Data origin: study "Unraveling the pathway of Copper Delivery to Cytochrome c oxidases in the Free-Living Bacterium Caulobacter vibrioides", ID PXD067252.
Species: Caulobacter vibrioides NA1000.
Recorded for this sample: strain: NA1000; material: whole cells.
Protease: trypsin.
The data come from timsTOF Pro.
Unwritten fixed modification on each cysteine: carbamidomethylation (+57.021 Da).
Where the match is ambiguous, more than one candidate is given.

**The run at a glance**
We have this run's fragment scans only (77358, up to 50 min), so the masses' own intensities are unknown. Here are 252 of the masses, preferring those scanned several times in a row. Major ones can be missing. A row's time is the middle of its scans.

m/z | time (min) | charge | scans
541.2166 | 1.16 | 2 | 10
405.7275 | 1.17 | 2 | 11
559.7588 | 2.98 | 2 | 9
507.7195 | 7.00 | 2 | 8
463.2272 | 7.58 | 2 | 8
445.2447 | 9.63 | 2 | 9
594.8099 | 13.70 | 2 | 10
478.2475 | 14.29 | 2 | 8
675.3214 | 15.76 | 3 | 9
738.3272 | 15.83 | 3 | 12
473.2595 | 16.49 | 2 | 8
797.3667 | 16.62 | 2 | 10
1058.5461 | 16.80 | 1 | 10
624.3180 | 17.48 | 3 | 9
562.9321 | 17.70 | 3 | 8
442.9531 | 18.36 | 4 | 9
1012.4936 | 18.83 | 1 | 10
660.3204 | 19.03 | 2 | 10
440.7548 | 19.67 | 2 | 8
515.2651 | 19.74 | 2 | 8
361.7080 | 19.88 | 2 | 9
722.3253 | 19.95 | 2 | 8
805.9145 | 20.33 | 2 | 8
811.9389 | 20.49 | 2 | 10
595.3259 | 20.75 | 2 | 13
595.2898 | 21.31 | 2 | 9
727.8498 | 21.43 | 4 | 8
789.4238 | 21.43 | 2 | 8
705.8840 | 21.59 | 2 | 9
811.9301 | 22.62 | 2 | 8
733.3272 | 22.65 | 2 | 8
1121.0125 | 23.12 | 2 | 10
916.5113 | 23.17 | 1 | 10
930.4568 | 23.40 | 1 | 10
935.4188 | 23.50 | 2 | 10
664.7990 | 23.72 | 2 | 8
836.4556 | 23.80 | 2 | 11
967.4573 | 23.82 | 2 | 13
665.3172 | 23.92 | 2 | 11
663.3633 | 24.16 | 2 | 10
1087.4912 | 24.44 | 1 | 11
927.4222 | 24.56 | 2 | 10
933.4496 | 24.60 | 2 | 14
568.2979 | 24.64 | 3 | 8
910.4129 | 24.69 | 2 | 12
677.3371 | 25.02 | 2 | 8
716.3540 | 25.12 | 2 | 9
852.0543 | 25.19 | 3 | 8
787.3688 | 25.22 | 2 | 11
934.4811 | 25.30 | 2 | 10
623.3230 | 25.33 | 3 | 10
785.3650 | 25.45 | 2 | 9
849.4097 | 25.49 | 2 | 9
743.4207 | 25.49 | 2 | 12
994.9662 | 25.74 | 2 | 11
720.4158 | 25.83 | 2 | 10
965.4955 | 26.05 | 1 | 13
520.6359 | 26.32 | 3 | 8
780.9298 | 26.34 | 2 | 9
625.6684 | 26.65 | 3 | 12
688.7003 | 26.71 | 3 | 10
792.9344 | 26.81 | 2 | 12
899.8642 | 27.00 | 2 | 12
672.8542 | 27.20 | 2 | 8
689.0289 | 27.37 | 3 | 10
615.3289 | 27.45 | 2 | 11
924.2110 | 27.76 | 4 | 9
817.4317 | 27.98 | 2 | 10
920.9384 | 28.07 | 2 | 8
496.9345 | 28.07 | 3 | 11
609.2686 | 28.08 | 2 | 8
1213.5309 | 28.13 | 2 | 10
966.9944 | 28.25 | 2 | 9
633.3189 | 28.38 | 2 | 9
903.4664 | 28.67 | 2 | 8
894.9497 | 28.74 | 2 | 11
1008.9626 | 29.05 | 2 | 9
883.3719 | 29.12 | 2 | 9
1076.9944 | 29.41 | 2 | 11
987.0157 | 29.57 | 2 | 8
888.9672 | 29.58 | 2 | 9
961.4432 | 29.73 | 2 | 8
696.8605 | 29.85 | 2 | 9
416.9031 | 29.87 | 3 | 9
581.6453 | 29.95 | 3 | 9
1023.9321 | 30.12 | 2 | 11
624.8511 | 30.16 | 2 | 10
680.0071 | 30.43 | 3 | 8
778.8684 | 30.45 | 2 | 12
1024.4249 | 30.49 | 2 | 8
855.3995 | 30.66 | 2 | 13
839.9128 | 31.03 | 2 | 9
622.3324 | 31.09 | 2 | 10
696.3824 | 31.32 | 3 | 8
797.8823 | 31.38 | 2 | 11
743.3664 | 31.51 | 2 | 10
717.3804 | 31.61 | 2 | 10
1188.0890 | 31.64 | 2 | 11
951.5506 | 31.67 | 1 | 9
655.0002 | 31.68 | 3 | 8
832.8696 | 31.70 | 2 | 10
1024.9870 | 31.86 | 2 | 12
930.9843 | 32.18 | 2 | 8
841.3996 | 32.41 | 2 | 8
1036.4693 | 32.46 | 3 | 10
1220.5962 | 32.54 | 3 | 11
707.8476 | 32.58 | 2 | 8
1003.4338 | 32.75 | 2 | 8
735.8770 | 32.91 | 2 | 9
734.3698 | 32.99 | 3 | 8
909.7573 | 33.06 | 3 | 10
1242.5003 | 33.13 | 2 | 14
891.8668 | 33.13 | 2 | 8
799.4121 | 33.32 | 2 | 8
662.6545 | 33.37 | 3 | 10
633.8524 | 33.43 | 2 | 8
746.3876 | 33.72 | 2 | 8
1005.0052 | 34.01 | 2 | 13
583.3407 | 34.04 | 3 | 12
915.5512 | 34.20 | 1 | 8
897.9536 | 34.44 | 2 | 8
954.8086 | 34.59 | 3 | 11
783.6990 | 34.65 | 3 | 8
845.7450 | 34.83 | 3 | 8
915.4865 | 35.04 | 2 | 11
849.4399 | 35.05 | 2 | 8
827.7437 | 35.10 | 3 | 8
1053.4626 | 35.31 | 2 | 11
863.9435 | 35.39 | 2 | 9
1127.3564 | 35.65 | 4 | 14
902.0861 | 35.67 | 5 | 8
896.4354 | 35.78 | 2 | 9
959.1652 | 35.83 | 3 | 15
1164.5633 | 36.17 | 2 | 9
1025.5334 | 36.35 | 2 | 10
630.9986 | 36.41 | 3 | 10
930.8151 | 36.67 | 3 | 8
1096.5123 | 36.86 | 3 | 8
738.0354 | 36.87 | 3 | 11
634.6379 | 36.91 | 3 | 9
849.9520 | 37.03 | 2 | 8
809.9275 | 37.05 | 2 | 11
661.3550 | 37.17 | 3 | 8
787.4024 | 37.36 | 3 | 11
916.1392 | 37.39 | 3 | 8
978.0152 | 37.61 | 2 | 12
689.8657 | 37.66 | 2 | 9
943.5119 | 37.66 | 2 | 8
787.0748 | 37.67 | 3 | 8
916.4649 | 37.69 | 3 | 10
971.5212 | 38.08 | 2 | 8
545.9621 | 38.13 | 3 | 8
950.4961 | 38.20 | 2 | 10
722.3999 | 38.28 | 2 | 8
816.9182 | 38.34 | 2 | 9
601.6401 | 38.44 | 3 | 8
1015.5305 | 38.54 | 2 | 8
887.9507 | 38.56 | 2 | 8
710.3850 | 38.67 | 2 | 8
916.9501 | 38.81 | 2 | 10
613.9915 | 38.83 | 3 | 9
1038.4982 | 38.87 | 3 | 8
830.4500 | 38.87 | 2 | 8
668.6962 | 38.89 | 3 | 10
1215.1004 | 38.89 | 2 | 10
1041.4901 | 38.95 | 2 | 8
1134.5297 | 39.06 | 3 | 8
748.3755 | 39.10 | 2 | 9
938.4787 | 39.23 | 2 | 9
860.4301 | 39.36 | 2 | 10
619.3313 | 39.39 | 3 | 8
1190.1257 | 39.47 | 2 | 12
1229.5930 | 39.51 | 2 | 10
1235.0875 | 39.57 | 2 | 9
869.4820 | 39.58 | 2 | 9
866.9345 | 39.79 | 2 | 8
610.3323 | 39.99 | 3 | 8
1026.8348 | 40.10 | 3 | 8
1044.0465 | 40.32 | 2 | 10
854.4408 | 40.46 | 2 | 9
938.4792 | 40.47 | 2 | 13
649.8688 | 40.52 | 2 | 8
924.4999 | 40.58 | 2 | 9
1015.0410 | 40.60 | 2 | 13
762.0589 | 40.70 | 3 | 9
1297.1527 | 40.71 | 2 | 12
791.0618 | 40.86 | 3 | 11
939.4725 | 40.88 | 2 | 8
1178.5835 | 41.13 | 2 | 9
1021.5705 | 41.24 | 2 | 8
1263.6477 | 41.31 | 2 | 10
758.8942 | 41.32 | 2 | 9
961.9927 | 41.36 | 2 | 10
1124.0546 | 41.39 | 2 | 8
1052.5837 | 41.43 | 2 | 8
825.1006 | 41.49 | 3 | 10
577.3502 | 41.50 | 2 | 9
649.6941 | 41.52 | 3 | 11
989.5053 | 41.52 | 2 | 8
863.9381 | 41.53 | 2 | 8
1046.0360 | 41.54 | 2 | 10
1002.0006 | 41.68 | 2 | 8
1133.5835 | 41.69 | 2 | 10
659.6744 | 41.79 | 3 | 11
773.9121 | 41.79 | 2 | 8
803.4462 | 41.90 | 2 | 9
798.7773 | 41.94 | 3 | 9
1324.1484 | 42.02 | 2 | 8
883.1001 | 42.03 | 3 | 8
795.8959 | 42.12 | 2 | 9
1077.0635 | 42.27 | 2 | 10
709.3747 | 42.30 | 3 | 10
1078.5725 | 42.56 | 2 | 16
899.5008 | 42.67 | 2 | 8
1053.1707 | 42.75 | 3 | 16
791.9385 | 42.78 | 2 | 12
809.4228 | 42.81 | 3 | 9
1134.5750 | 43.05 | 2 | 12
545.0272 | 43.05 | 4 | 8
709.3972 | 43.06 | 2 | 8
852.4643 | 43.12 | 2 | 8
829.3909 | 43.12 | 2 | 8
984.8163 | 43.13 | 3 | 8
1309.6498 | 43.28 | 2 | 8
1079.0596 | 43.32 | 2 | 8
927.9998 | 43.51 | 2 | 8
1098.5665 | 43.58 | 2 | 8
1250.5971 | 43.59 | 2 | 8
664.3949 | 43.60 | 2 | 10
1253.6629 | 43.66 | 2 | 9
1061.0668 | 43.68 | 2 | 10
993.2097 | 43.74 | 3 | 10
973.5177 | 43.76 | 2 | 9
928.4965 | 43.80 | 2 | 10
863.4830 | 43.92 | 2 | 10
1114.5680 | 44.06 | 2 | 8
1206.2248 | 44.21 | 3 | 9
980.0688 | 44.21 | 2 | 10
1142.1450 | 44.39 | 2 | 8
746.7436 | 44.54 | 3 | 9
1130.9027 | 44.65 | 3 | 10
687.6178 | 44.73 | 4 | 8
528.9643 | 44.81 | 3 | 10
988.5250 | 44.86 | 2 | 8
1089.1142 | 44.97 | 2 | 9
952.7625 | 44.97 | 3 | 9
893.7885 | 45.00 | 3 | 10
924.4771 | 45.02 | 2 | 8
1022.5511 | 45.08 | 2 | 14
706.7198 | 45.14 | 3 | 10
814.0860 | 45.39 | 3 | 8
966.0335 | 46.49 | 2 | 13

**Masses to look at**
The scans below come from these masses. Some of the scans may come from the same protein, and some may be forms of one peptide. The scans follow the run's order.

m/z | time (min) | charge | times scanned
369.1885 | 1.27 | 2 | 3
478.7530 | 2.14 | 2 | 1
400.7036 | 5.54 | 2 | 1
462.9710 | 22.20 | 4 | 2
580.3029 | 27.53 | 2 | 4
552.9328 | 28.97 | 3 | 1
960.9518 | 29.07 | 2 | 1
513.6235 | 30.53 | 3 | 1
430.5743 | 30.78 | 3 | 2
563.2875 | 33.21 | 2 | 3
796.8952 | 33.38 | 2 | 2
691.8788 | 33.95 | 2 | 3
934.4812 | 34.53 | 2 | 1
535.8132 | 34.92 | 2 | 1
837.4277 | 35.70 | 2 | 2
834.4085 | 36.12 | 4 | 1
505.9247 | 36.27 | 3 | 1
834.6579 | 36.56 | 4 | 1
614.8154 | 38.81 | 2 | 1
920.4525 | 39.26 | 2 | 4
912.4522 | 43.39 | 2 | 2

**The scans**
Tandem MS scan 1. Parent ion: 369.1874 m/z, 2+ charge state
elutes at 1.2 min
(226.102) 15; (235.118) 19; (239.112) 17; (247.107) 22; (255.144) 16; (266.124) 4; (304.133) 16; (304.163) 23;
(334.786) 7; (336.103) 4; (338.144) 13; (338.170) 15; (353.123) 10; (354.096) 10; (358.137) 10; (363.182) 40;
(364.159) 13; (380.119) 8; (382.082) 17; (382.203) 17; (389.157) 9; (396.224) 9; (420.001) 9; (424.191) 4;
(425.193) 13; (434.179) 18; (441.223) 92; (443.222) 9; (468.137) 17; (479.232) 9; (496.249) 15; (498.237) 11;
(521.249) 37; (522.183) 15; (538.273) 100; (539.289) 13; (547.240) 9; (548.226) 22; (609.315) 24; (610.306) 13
Likeliest peptide: GAAPHER (confident)
Explained peaks:
- y2, 304.163
- y3, 441.223
- y4, 538.273
- y5, 609.315
- y3-NH3, 424.191
- y4-NH3, 521.249
- int. PHE, 364.159

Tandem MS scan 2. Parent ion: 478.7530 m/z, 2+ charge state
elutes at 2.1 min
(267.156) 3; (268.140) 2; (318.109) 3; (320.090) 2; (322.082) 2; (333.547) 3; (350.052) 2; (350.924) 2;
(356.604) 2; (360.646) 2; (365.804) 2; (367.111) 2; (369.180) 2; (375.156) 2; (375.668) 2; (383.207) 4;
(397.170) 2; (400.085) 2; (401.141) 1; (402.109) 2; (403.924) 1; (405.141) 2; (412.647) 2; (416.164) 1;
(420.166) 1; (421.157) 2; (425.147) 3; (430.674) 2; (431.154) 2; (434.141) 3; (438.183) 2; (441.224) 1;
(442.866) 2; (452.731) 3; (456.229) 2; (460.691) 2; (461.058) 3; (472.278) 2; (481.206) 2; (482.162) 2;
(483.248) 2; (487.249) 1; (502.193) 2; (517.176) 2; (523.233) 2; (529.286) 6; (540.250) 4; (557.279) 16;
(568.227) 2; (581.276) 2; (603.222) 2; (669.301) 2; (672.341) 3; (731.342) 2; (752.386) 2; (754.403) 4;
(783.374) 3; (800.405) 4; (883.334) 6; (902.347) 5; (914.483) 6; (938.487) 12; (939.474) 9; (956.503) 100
Likeliest peptide: RQSNAPQR (probable)
Explained peaks:
- y6, 672.341
- y7, 800.405
- b5, 557.279
- y3-NH3, 383.207
- y7-NH3, 783.374
- b2-H2O, 267.156
- b2-NH3, 268.140
- b5-NH3, 540.250
- a5, 529.286
- p, 956.503

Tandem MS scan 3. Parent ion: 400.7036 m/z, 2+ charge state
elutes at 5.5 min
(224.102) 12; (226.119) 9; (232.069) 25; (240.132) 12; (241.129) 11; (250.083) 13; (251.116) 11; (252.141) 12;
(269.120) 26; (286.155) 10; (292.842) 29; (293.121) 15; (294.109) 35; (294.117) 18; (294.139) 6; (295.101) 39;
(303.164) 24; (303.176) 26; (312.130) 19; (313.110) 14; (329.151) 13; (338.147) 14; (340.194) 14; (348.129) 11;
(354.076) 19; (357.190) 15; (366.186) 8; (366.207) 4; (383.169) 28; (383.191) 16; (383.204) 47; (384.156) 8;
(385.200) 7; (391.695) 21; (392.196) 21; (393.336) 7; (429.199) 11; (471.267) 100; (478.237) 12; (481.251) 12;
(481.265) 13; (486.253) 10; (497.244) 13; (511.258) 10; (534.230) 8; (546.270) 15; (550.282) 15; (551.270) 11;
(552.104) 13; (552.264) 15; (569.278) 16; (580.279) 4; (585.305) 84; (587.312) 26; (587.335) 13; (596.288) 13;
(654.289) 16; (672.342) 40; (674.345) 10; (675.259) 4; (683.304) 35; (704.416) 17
Likeliest peptide: QSNAPQR (probable)
Explained peaks:
- y2, 303.176
- y4, 471.267
- y5, 585.305
- y6, 672.342
- y2-NH3, 286.155
- y3-NH3, 383.204
- b3-H2O, 312.130
- b3-NH3, 313.110
- b4-H2O, 383.169
- b4-NH3, 384.156
- p-H2O++, 391.695
- p-NH3++, 392.196

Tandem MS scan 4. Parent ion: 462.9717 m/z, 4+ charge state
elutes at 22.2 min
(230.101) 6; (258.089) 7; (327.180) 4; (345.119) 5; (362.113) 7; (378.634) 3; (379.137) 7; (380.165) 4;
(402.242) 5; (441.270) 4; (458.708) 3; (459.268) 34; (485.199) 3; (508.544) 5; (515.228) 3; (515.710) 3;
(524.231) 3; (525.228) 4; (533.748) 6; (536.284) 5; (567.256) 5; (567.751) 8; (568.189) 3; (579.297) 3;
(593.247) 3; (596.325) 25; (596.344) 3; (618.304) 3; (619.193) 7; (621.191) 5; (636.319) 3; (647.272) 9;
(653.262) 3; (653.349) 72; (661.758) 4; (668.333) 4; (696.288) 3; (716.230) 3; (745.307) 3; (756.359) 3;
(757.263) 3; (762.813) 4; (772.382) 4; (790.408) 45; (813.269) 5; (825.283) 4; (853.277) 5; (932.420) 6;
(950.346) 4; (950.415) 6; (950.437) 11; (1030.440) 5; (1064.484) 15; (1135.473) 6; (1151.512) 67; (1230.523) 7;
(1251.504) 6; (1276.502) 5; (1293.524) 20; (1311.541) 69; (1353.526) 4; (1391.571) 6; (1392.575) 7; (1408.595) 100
Likeliest peptide: LVLDPCSNCHGHGQVR (confident)
Explained peaks:
- y3, 402.242
- y4, 459.268
- y5, 596.325
- y6, 653.349
- y6++, 327.180
- y7, 790.408
- y8, 950.437
- y9, 1064.484
- y10, 1151.512
- y11, 1311.541
- y12, 1408.595
- y13+++, 508.544
- b4, 441.270
- y5-NH3, 579.297
- y6-NH3, 636.319
- y9-NH3++, 524.231
- y10-H2O++, 567.256
- y10-NH3++, 567.751
- y11-H2O, 1293.524
- y11-H2O++, 647.272
- y12-NH3, 1391.571
- y12-NH3++, 696.288
- p-NH3++++, 458.708
- int. PC, 258.089
- int. CSN, 362.113
- int. GHGQ, 380.165
- int. PCSNC, 619.193
- y12-NH3 isotope, 1392.575

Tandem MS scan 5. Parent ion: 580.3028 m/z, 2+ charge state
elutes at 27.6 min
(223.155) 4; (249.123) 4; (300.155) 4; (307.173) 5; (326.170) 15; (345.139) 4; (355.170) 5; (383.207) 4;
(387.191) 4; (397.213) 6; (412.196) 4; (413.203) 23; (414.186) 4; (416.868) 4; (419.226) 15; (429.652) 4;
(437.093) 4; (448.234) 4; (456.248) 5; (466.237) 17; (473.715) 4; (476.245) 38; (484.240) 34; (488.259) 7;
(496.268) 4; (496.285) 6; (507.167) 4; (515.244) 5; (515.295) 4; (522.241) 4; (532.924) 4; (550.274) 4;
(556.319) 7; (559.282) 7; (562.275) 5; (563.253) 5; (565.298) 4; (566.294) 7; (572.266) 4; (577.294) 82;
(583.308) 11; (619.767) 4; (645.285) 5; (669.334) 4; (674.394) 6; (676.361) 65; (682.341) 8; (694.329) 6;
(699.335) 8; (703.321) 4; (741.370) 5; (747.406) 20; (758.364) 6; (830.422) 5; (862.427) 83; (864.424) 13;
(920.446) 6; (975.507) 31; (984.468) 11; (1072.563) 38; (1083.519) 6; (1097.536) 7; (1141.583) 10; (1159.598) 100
Likeliest peptide: SPLDAVTGGGSAK (confident)
Explained peaks:
- y5, 419.226
- y6, 476.245
- y7, 577.294
- y8, 676.361
- y9, 747.406
- y10, 862.427
- y11, 975.507
- y11++, 488.259
- y12, 1072.563
- b4, 413.203
- b5, 484.240
- b6, 583.308
- b8, 741.370
- y7-H2O, 559.282
- b6-H2O, 565.298
- a5, 456.248
- p, 1159.598
- int. LDA, 300.155
- int. PLD, 326.170

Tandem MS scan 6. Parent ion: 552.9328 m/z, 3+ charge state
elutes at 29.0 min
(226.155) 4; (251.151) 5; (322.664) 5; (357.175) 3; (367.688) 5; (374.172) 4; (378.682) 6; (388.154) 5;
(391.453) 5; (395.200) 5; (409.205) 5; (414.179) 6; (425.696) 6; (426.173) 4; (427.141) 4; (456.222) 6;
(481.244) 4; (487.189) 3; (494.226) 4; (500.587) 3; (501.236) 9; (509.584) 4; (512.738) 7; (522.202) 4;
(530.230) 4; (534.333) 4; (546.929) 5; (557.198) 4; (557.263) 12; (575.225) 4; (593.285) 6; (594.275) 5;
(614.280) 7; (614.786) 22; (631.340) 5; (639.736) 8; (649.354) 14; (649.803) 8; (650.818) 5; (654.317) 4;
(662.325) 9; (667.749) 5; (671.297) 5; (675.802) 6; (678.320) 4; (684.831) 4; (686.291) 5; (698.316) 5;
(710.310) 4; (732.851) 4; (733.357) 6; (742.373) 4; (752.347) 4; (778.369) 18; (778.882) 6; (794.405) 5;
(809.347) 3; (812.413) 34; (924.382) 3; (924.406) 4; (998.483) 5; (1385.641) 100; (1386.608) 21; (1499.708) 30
Likeliest peptide: TGISANDWYDKTTGK (confident)
Explained peaks:
- y5, 534.333
- y6, 649.354
- y7, 812.413
- y8, 998.483
- y9++, 557.263
- y10++, 614.280
- y11++, 649.803
- y12, 1385.641
- y14++, 778.369
- y6-H2O, 631.340
- y7-H2O, 794.405
- p-H2O+++, 546.929
- int. ANDW, 487.189

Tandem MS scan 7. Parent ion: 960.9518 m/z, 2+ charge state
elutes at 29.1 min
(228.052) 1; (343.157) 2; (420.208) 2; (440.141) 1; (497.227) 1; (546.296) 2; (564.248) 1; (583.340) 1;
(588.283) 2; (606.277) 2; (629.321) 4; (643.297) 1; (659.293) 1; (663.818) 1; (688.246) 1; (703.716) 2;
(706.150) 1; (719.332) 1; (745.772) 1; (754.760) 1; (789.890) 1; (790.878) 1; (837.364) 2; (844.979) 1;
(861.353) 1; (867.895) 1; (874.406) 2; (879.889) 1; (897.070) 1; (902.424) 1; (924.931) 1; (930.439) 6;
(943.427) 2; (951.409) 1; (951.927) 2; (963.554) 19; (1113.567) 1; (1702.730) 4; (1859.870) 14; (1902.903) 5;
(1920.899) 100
Likeliest peptide: GKEASGVWGQLSDGESEGK (possible)
Explained peaks:
- y4, 420.208
- y6, 606.277
- b7, 629.321
- b11, 1113.567
- p-H2O++, 951.927
- p, 1920.899

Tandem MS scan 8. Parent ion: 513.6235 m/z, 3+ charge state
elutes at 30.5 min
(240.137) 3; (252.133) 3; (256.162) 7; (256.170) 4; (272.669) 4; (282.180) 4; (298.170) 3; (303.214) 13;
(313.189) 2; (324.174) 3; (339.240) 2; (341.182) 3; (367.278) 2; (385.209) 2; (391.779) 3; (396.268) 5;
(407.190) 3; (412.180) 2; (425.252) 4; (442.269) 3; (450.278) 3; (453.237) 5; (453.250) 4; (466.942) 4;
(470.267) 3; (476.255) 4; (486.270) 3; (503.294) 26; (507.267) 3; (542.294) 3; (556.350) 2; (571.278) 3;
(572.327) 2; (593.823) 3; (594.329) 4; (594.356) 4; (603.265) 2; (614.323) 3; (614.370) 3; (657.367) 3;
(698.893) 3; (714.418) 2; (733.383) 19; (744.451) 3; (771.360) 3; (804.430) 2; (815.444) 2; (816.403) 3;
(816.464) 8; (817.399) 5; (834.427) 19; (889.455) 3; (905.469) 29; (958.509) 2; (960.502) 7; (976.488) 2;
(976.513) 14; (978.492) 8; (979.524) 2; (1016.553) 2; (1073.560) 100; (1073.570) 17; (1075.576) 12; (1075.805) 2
Likeliest peptide: AALPIPAATTEAEKR (confident)
Explained peaks:
- y2, 303.214
- y4, 503.294
- y6, 733.383
- y7, 834.427
- y8, 905.469
- y8++, 453.237
- y9, 976.513
- y10, 1073.560
- y11++, 593.823
- y13++, 698.893
- b3, 256.162
- y4-NH3, 486.270
- y5-H2O, 614.323
- y7-NH3, 817.399
- int. PAA, 240.137
- int. ALP, 282.180
- int. PAAT, 341.182

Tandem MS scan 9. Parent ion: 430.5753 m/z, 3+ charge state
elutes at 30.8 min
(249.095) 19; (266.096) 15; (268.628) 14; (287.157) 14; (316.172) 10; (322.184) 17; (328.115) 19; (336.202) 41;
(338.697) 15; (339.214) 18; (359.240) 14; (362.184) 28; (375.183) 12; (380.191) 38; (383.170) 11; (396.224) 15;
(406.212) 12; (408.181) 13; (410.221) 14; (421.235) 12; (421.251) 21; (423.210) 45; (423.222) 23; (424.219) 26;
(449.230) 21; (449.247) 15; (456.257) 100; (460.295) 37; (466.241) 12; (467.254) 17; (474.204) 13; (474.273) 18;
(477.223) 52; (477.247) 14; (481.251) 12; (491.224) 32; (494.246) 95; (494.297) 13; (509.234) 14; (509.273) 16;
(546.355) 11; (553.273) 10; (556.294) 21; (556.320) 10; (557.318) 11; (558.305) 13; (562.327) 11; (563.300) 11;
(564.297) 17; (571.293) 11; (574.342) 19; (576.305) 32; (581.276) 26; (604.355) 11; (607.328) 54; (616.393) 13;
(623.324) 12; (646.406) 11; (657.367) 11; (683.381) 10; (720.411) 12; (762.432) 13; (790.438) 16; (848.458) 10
Likeliest peptide: WVHAILNPPSR (confident)
Explained peaks:
- y4, 456.257
- y6, 683.381
- b3, 423.210
- b4, 494.246
- b5, 607.328
- b6, 720.411
- b10++, 558.305
- y5-NH3, 553.273
- int. HAI, 322.184
- int. VHAI, 421.251

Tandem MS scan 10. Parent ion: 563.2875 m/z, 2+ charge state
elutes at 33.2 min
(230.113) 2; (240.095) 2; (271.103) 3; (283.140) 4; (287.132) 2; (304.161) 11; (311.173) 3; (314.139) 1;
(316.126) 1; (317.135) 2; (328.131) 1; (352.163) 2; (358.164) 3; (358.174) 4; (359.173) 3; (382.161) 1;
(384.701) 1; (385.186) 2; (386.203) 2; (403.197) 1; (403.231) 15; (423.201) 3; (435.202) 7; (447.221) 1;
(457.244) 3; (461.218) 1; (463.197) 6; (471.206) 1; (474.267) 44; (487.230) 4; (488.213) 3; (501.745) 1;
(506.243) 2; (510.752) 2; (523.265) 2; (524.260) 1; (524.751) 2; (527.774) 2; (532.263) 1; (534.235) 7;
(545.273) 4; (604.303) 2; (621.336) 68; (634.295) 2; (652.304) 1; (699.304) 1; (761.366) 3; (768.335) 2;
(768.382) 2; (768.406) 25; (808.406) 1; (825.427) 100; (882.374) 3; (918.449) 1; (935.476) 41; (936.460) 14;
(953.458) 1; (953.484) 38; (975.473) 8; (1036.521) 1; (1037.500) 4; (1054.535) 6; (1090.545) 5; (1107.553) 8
Likeliest peptide: ATQGFFAVER (confident)
Explained peaks:
- y2, 304.161
- y3, 403.231
- y4, 474.267
- y5, 621.336
- y5++, 311.173
- y6, 768.406
- y6++, 384.701
- y7, 825.427
- y8, 953.484
- y9, 1054.535
- y9++, 527.774
- b4, 358.174
- b6, 652.304
- y2-NH3, 287.132
- y3-NH3, 386.203
- y4-NH3, 457.244
- y5-NH3, 604.303
- y7-NH3, 808.406
- y8-H2O, 935.476
- y8-NH3, 936.460
- y9-H2O, 1036.521
- y9-NH3, 1037.500
- b3-H2O, 283.140
- b5-H2O, 487.230
- b5-NH3, 488.213
- b6-H2O, 634.295
- int. TQ, 230.113
- int. GFF, 352.163
- int. GFFA, 423.201

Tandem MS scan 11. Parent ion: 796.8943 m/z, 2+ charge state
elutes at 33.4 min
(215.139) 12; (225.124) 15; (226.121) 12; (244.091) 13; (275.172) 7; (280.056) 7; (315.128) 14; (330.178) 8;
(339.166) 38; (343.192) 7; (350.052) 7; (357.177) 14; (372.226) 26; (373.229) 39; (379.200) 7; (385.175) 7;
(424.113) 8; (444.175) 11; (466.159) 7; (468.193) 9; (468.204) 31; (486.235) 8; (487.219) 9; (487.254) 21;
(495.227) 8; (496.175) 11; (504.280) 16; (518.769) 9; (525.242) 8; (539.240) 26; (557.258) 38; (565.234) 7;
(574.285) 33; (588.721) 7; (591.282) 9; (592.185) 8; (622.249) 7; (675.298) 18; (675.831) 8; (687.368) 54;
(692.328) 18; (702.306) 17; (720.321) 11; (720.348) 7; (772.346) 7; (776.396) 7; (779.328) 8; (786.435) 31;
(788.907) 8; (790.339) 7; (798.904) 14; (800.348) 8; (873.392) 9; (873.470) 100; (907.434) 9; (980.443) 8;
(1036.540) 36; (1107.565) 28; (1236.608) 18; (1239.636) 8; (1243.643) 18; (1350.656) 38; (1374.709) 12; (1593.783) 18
Likeliest peptide: EINEAYSVLSDPQK (confident)
Explained peaks:
- y2, 275.172
- y3, 372.226
- y4, 487.254
- y5, 574.285
- y6, 687.368
- y7, 786.435
- y8, 873.470
- y9, 1036.540
- y9++, 518.769
- y10, 1107.565
- y11, 1236.608
- y12, 1350.656
- y12++, 675.831
- b3, 357.177
- b5, 557.258
- b6, 720.321
- b2-H2O, 225.124
- b3-H2O, 339.166
- b4-H2O, 468.204
- b6-H2O, 702.306
- a2, 215.139
- a6, 692.328
- int. PQ, 226.121
- int. NE, 244.091
- int. NEA, 315.128

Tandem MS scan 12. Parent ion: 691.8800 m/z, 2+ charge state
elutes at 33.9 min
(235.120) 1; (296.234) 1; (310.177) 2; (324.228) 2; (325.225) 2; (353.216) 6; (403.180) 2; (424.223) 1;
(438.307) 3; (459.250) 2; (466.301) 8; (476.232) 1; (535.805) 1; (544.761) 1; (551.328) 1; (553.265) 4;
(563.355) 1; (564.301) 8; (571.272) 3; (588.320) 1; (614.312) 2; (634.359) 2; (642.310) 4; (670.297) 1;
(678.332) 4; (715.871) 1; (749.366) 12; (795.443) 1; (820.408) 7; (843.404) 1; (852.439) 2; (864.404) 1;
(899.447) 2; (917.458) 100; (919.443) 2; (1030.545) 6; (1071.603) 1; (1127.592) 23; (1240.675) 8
Against scan 8, this peptide measures about 156.10 Da lighter. Moved by the same mass: that scan's y7 to 678.332 (y6 here), y8 to 749.366 (y7 here), y9 to 820.408 (y8 here), y10 to 917.458 (y9 here).
Likeliest peptide: AALPIPAATTEAEK (confident)
Explained peaks:
- y4, 476.232
- y6, 678.332
- y7, 749.366
- y8, 820.408
- y9, 917.458
- y10, 1030.545
- y11, 1127.592
- y11++, 564.301
- y12, 1240.675
- b4, 353.216
- b5, 466.301
- b6, 563.355
- y9-H2O, 899.447
- a4, 325.225
- a5, 438.307
- int. LPI, 324.228
- int. ATTE, 403.180
- int. PAATTE, 571.272

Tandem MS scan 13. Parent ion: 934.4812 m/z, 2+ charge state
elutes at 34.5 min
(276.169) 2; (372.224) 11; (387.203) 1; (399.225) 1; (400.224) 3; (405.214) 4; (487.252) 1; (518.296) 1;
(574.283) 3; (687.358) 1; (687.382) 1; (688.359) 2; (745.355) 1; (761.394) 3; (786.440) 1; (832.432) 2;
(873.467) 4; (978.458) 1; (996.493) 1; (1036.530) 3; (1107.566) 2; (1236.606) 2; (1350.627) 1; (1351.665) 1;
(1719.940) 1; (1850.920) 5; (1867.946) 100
Compared with scan 11, the neutral mass is about 275.17 Da heavier. The peaks in common include that scan's y4, y5, y6, y7, y8, y9, y10 and y11. Shifted by that mass: that scan's b5 to 832.432 (b7 here).
Likeliest peptide: FKEINEAYSVLSDPQK (confident)
Explained peaks:
- y3, 372.224
- y4, 487.252
- y5, 574.283
- y6, 687.358
- y7, 786.440
- y8, 873.467
- y9, 1036.530
- y10, 1107.566
- y11, 1236.606
- b2, 276.169
- b3, 405.214
- b4, 518.296
- b6, 761.394
- b7, 832.432
- b3-H2O, 387.203
- b8-NH3, 978.458
- p, 1867.946

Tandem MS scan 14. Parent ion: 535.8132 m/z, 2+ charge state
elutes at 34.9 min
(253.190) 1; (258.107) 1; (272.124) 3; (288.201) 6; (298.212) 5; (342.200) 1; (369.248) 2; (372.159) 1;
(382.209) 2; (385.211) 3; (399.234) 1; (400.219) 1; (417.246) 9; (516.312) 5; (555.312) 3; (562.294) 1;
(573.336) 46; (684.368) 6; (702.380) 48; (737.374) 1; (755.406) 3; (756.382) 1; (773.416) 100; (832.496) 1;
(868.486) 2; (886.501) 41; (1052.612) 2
Likeliest peptide: ALIAEGVELR (confident)
Explained peaks:
- y2, 288.201
- y3, 417.246
- y4, 516.312
- y5, 573.336
- y6, 702.380
- y7, 773.416
- y8, 886.501
- b3, 298.212
- b4, 369.248
- b6, 555.312
- y3-H2O, 399.234
- y3-NH3, 400.219
- y6-H2O, 684.368
- y7-H2O, 755.406
- y7-NH3, 756.382
- y8-H2O, 868.486
- int. AEG, 258.107
- int. VEL, 342.200

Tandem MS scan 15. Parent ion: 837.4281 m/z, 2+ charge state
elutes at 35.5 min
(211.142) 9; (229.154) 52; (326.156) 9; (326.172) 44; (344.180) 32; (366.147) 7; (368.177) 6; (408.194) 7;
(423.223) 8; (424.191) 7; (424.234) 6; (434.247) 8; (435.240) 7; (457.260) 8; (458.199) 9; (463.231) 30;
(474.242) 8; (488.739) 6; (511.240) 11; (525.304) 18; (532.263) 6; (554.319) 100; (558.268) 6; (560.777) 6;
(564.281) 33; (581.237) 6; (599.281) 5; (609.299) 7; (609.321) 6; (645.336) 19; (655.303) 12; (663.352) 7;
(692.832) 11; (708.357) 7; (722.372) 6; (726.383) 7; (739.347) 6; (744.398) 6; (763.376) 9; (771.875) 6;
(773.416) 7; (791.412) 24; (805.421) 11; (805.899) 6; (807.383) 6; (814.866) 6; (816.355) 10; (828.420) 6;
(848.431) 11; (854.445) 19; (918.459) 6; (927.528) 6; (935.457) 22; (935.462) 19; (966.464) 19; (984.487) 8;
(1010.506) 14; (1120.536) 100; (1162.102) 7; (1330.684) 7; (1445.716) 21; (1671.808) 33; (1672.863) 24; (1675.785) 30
Likeliest peptide: HEPVTVQGSGQPLDPL (confident)
Explained peaks:
- y2, 229.154
- y3, 344.180
- y4, 457.260
- y5, 554.319
- b4, 463.231
- b5, 564.281
- b6, 663.352
- b7, 791.412
- b8, 848.431
- b9, 935.457
- b11, 1120.536
- b11++, 560.777
- b12++, 609.299
- b13, 1330.684
- b14, 1445.716
- b15++, 771.875
- y2-H2O, 211.142
- y3-H2O, 326.172
- y7-NH3, 722.372
- b6-H2O, 645.336
- b15-NH3++, 763.376
- p-H2O++, 828.420
- int. PLDP, 423.223
- int. PVTVQ, 525.304

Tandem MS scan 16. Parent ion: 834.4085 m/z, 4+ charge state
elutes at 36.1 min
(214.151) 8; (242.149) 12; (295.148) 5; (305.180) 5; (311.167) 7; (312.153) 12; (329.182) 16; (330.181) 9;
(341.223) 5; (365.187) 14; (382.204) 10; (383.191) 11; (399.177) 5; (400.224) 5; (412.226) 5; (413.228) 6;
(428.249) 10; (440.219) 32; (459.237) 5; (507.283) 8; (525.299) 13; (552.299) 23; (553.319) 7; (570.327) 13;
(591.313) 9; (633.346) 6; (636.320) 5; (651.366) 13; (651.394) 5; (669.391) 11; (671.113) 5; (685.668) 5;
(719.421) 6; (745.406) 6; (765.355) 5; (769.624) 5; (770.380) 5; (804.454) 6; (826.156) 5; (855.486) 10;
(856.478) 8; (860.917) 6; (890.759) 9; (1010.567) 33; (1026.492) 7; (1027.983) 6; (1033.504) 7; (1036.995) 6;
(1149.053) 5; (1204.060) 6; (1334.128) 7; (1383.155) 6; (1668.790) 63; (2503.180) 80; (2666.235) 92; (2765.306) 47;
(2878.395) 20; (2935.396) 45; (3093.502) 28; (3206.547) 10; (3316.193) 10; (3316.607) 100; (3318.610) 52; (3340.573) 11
Likeliest peptide: QLSAGIVYPNGYQSHAFTETCPGHSTLLTGK (probable)
Explained peaks:
- y3, 305.180
- y7, 719.421
- y8, 856.478
- y10, 1010.567
- y12++, 636.320
- y23, 2503.180
- y24, 2666.235
- y25, 2765.306
- y25++, 1383.155
- y26, 2878.395
- y27, 2935.396
- y29, 3093.502
- y30, 3206.547
- b2, 242.149
- b3, 329.182
- b4, 400.224
- b6, 570.327
- b7, 669.391
- y19-NH3++, 1027.983
- b3-H2O, 311.167
- b3-NH3, 312.153
- b4-H2O, 382.204
- b4-NH3, 383.191
- b5-NH3, 440.219
- b7-H2O, 651.394
- b16-H2O, 1668.790
- a2, 214.151

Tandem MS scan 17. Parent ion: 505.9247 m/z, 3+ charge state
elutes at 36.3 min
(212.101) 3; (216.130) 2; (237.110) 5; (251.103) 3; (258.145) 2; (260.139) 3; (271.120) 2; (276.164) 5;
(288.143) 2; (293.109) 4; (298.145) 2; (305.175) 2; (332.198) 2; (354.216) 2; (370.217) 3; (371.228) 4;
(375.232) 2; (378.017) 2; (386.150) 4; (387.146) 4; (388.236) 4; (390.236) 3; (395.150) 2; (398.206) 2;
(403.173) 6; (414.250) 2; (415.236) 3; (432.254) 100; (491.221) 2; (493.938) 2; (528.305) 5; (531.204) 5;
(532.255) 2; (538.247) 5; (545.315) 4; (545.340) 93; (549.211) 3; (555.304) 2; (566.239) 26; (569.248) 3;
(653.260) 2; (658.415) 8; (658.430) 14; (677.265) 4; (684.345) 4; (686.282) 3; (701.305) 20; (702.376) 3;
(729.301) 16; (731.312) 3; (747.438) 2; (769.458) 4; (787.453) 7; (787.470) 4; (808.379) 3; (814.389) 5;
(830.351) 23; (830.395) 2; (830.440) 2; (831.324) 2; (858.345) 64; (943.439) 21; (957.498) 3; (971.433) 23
Likeliest peptide: MRDYYEILGVTR (confident)
Explained peaks:
- y2, 276.164
- y3, 375.232
- y4, 432.254
- y5, 545.340
- y6, 658.430
- y7, 787.470
- b2, 288.143
- b3, 403.173
- b4, 566.239
- b5, 729.301
- b6, 858.345
- b7, 971.433
- y4-H2O, 414.250
- y4-NH3, 415.236
- y5-NH3, 528.305
- y7-H2O, 769.458
- y11-NH3++, 684.345
- b2-NH3, 271.120
- b3-NH3, 386.150
- b4-NH3, 549.211
- a4, 538.247
- a5, 701.305
- a6, 830.351
- a7, 943.439
- int. GVT, 258.145
- int. LGVT, 371.228

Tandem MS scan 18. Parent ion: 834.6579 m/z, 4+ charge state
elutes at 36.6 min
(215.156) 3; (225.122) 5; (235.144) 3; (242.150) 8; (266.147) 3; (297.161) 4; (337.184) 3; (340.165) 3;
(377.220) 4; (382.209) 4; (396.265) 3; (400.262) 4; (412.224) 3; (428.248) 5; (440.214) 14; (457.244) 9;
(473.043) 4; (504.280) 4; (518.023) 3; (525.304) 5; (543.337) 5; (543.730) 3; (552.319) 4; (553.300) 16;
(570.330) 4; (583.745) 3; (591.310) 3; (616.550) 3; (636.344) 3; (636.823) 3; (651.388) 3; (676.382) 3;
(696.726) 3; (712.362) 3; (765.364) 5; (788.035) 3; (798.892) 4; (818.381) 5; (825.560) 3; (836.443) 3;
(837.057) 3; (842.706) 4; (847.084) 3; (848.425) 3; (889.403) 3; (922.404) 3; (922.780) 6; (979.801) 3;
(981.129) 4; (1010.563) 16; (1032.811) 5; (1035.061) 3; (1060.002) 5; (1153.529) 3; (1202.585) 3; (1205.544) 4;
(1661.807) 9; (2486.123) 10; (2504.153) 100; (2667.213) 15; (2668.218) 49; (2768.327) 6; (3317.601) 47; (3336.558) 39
Likeliest peptide: QLSAGIVYPN(deam)GYQSHAFTETCPGHSTLLTGK (possible)
Explained peaks:
- y10, 1010.563
- y23, 2504.153
- y24, 2667.213
- b2, 242.150
- b5, 457.244
- b6, 570.330
- y23-H2O, 2486.123
- b2-NH3, 225.122
- b4-H2O, 382.209
- b5-NH3, 440.214
- b6-H2O, 552.319
- b6-NH3, 553.300
- b7-H2O, 651.388

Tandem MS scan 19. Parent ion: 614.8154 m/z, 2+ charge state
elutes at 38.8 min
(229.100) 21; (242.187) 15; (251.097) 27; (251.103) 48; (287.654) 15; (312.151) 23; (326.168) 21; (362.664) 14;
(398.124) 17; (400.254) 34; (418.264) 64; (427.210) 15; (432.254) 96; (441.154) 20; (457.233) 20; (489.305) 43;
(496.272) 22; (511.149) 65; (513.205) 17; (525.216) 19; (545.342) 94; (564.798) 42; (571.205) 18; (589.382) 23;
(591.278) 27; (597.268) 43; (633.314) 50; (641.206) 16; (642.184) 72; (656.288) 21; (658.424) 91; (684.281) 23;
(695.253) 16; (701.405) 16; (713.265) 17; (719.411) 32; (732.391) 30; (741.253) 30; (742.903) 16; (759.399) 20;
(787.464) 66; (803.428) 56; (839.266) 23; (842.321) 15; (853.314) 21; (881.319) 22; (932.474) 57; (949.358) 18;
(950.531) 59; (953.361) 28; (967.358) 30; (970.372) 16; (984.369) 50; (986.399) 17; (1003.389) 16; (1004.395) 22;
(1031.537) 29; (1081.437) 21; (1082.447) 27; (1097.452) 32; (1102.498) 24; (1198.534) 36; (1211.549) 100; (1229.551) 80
Against scan 17, this peptide measures about 287.14 Da lighter. The peaks in common include scan 17's y4, y5, y6 and y7. Shifted by that mass: scan 17's b6 to 571.205 (b4 here), b7 to 684.281 (b5 here).
Likeliest peptide: DYYEILGVTR (confident)
Explained peaks:
- y4, 432.254
- y5, 545.342
- y6, 658.424
- y7, 787.464
- y8, 950.531
- b4, 571.205
- b5, 684.281
- a2, 251.103
- a5, 656.288

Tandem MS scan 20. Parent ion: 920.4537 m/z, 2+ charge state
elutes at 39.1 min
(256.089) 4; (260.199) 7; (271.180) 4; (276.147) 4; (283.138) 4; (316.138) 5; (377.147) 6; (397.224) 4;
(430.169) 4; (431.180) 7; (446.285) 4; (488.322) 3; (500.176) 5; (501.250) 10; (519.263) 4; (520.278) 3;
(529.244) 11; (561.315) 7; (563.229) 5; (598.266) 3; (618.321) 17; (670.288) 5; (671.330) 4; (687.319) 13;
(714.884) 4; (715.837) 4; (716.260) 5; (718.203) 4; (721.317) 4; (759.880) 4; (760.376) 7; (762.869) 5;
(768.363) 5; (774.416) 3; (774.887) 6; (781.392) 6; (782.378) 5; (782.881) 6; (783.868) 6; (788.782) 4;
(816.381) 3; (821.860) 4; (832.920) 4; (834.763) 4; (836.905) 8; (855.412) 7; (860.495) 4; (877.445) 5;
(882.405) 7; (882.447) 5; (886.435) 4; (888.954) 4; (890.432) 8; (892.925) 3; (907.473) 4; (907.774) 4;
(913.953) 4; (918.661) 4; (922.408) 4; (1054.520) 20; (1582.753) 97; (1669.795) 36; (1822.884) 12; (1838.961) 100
Likeliest peptide: AVSPANM(ox)VATTYGDWLK (confident)
Explained peaks:
- y2, 260.199
- y3, 446.285
- y4, 561.315
- y5, 618.321
- y6, 781.392
- y7, 882.447
- y9, 1054.520
- y14, 1582.753
- y15, 1669.795
- b7, 687.319
- y9-NH3++, 519.263
- y14-H2O++, 782.881
- b7-NH3, 670.288
- b8-H2O, 768.363
- int. PANM(ox)V, 529.244

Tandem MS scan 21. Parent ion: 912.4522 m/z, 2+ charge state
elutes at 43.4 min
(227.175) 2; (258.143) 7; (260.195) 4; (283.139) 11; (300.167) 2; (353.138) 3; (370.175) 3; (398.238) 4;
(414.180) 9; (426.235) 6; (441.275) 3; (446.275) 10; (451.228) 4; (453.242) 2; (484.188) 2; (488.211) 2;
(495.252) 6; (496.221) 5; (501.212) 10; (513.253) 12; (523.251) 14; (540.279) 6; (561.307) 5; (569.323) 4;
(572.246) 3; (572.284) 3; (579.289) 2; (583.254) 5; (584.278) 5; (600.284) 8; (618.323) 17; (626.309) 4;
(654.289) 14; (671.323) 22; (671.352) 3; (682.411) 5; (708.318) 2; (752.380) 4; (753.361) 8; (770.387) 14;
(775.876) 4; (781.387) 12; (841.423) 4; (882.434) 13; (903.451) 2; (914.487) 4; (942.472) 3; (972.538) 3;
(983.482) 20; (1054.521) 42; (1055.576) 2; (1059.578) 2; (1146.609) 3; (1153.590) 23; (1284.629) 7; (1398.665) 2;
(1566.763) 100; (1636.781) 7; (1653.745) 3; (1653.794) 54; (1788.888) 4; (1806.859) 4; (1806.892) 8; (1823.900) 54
Against scan 20, the neutral mass is about 16.00 Da lighter. The peaks in common include that scan's y2, y3, y4, y5, y6, y7 and y9. Moved by the same mass: that scan's b7 to 671.323, y14 to 1566.763, y15 to 1653.794.
Likeliest peptide: AVSPANMVATTYGDWLK (confident)
Explained peaks:
- y2, 260.195
- y3, 446.275
- y4, 561.307
- y5, 618.323
- y6, 781.387
- y7, 882.434
- y8, 983.482
- y9, 1054.521
- y10, 1153.590
- y11, 1284.629
- y12, 1398.665
- y14, 1566.763
- y15, 1653.794
- b3, 258.143
- b5, 426.235
- b6, 540.279
- b7, 671.323
- b8, 770.387
- b9, 841.423
- b10, 942.472
- y15-NH3, 1636.781
- b6-NH3, 523.251
- b7-NH3, 654.289
- b8-H2O, 752.380
- b8-NH3, 753.361
- a5, 398.238
- p-H2O++, 903.451
- p, 1823.900
- int. PAN, 283.139
- int. SPAN, 370.175
- int. PANM, 414.180

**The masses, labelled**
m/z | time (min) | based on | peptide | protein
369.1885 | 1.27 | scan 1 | GAAPHER | Alkaline phosphatase (A0A0H3CCE1)
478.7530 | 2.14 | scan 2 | RQSNAPQR | dnaJ
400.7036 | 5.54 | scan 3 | QSNAPQR | dnaJ
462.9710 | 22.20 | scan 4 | LVLDPCSNCHGHGQVR | dnaJ
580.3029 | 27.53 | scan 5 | SPLDAVTGGGSAK | Alkaline phosphatase (A0A0H3CCE1)
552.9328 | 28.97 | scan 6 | TGISANDWYDKTTGK | Alkaline phosphatase (A0A0H3CCE1)
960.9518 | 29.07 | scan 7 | GKEASGVWGQLSDGESEGK (uncertain) | DUF3052 domain-containing protein (A0A0H3CB58), if the peptide is right
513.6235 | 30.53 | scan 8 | AALPIPAATTEAEKR | Alkaline phosphatase (A0A0H3CCE1)
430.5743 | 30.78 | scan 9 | WVHAILNPPSR | DUF3052 domain-containing protein (A0A0H3CB58)
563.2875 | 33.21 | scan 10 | ATQGFFAVER | dnaJ
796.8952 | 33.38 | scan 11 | EINEAYSVLSDPQK | dnaJ
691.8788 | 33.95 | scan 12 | AALPIPAATTEAEK | Alkaline phosphatase (A0A0H3CCE1)
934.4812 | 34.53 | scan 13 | FKEINEAYSVLSDPQK | dnaJ
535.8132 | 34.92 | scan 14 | ALIAEGVELR | Lipoprotein (A0A0H3C9H7)
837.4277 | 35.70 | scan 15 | HEPVTVQGSGQPLDPL | Lipoprotein (A0A0H3C9H7)
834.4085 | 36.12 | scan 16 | QLSAGIVYPNGYQSHAFTETCPGHSTLLTGK | Alkaline phosphatase (A0A0H3CCE1)
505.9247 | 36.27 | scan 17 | MRDYYEILGVTR | dnaJ
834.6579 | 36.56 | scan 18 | QLSAGIVYPN(deam)GYQSHAFTETCPGHSTLLTGK (only a guess) | Alkaline phosphatase (A0A0H3CCE1), if the peptide is right
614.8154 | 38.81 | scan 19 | DYYEILGVTR | dnaJ
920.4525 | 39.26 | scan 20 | AVSPANM(ox)VATTYGDWLK | Alkaline phosphatase (A0A0H3CCE1)
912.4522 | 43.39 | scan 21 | AVSPANMVATTYGDWLK | Alkaline phosphatase (A0A0H3CCE1)

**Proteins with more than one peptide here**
- Scans 1, 5, 6, 8, 12, 16, 20 and 21: 7 peptides of Alkaline phosphatase (CCNA_02545, A0A0H3CCE1). These scans cover residues 52-82, 87-101, 121-137, 215-227, 245-259 and 513-519 of its 557 residues. Scan 18 may belong here too.
- Scans 2, 3, 4, 10, 11, 13, 17 and 19: 8 peptides of Chaperone protein DnaJ (dnaJ, P22305). These scans cover residues 1-12, 45-60, 110-117, 176-185 and 196-211 of its 385 residues.
- Scans 14 and 15: 2 peptides of Lipoprotein (CCNA_02597, A0A0H3C9H7). These scans cover residues 29-44 and 94-103 of its 126 residues.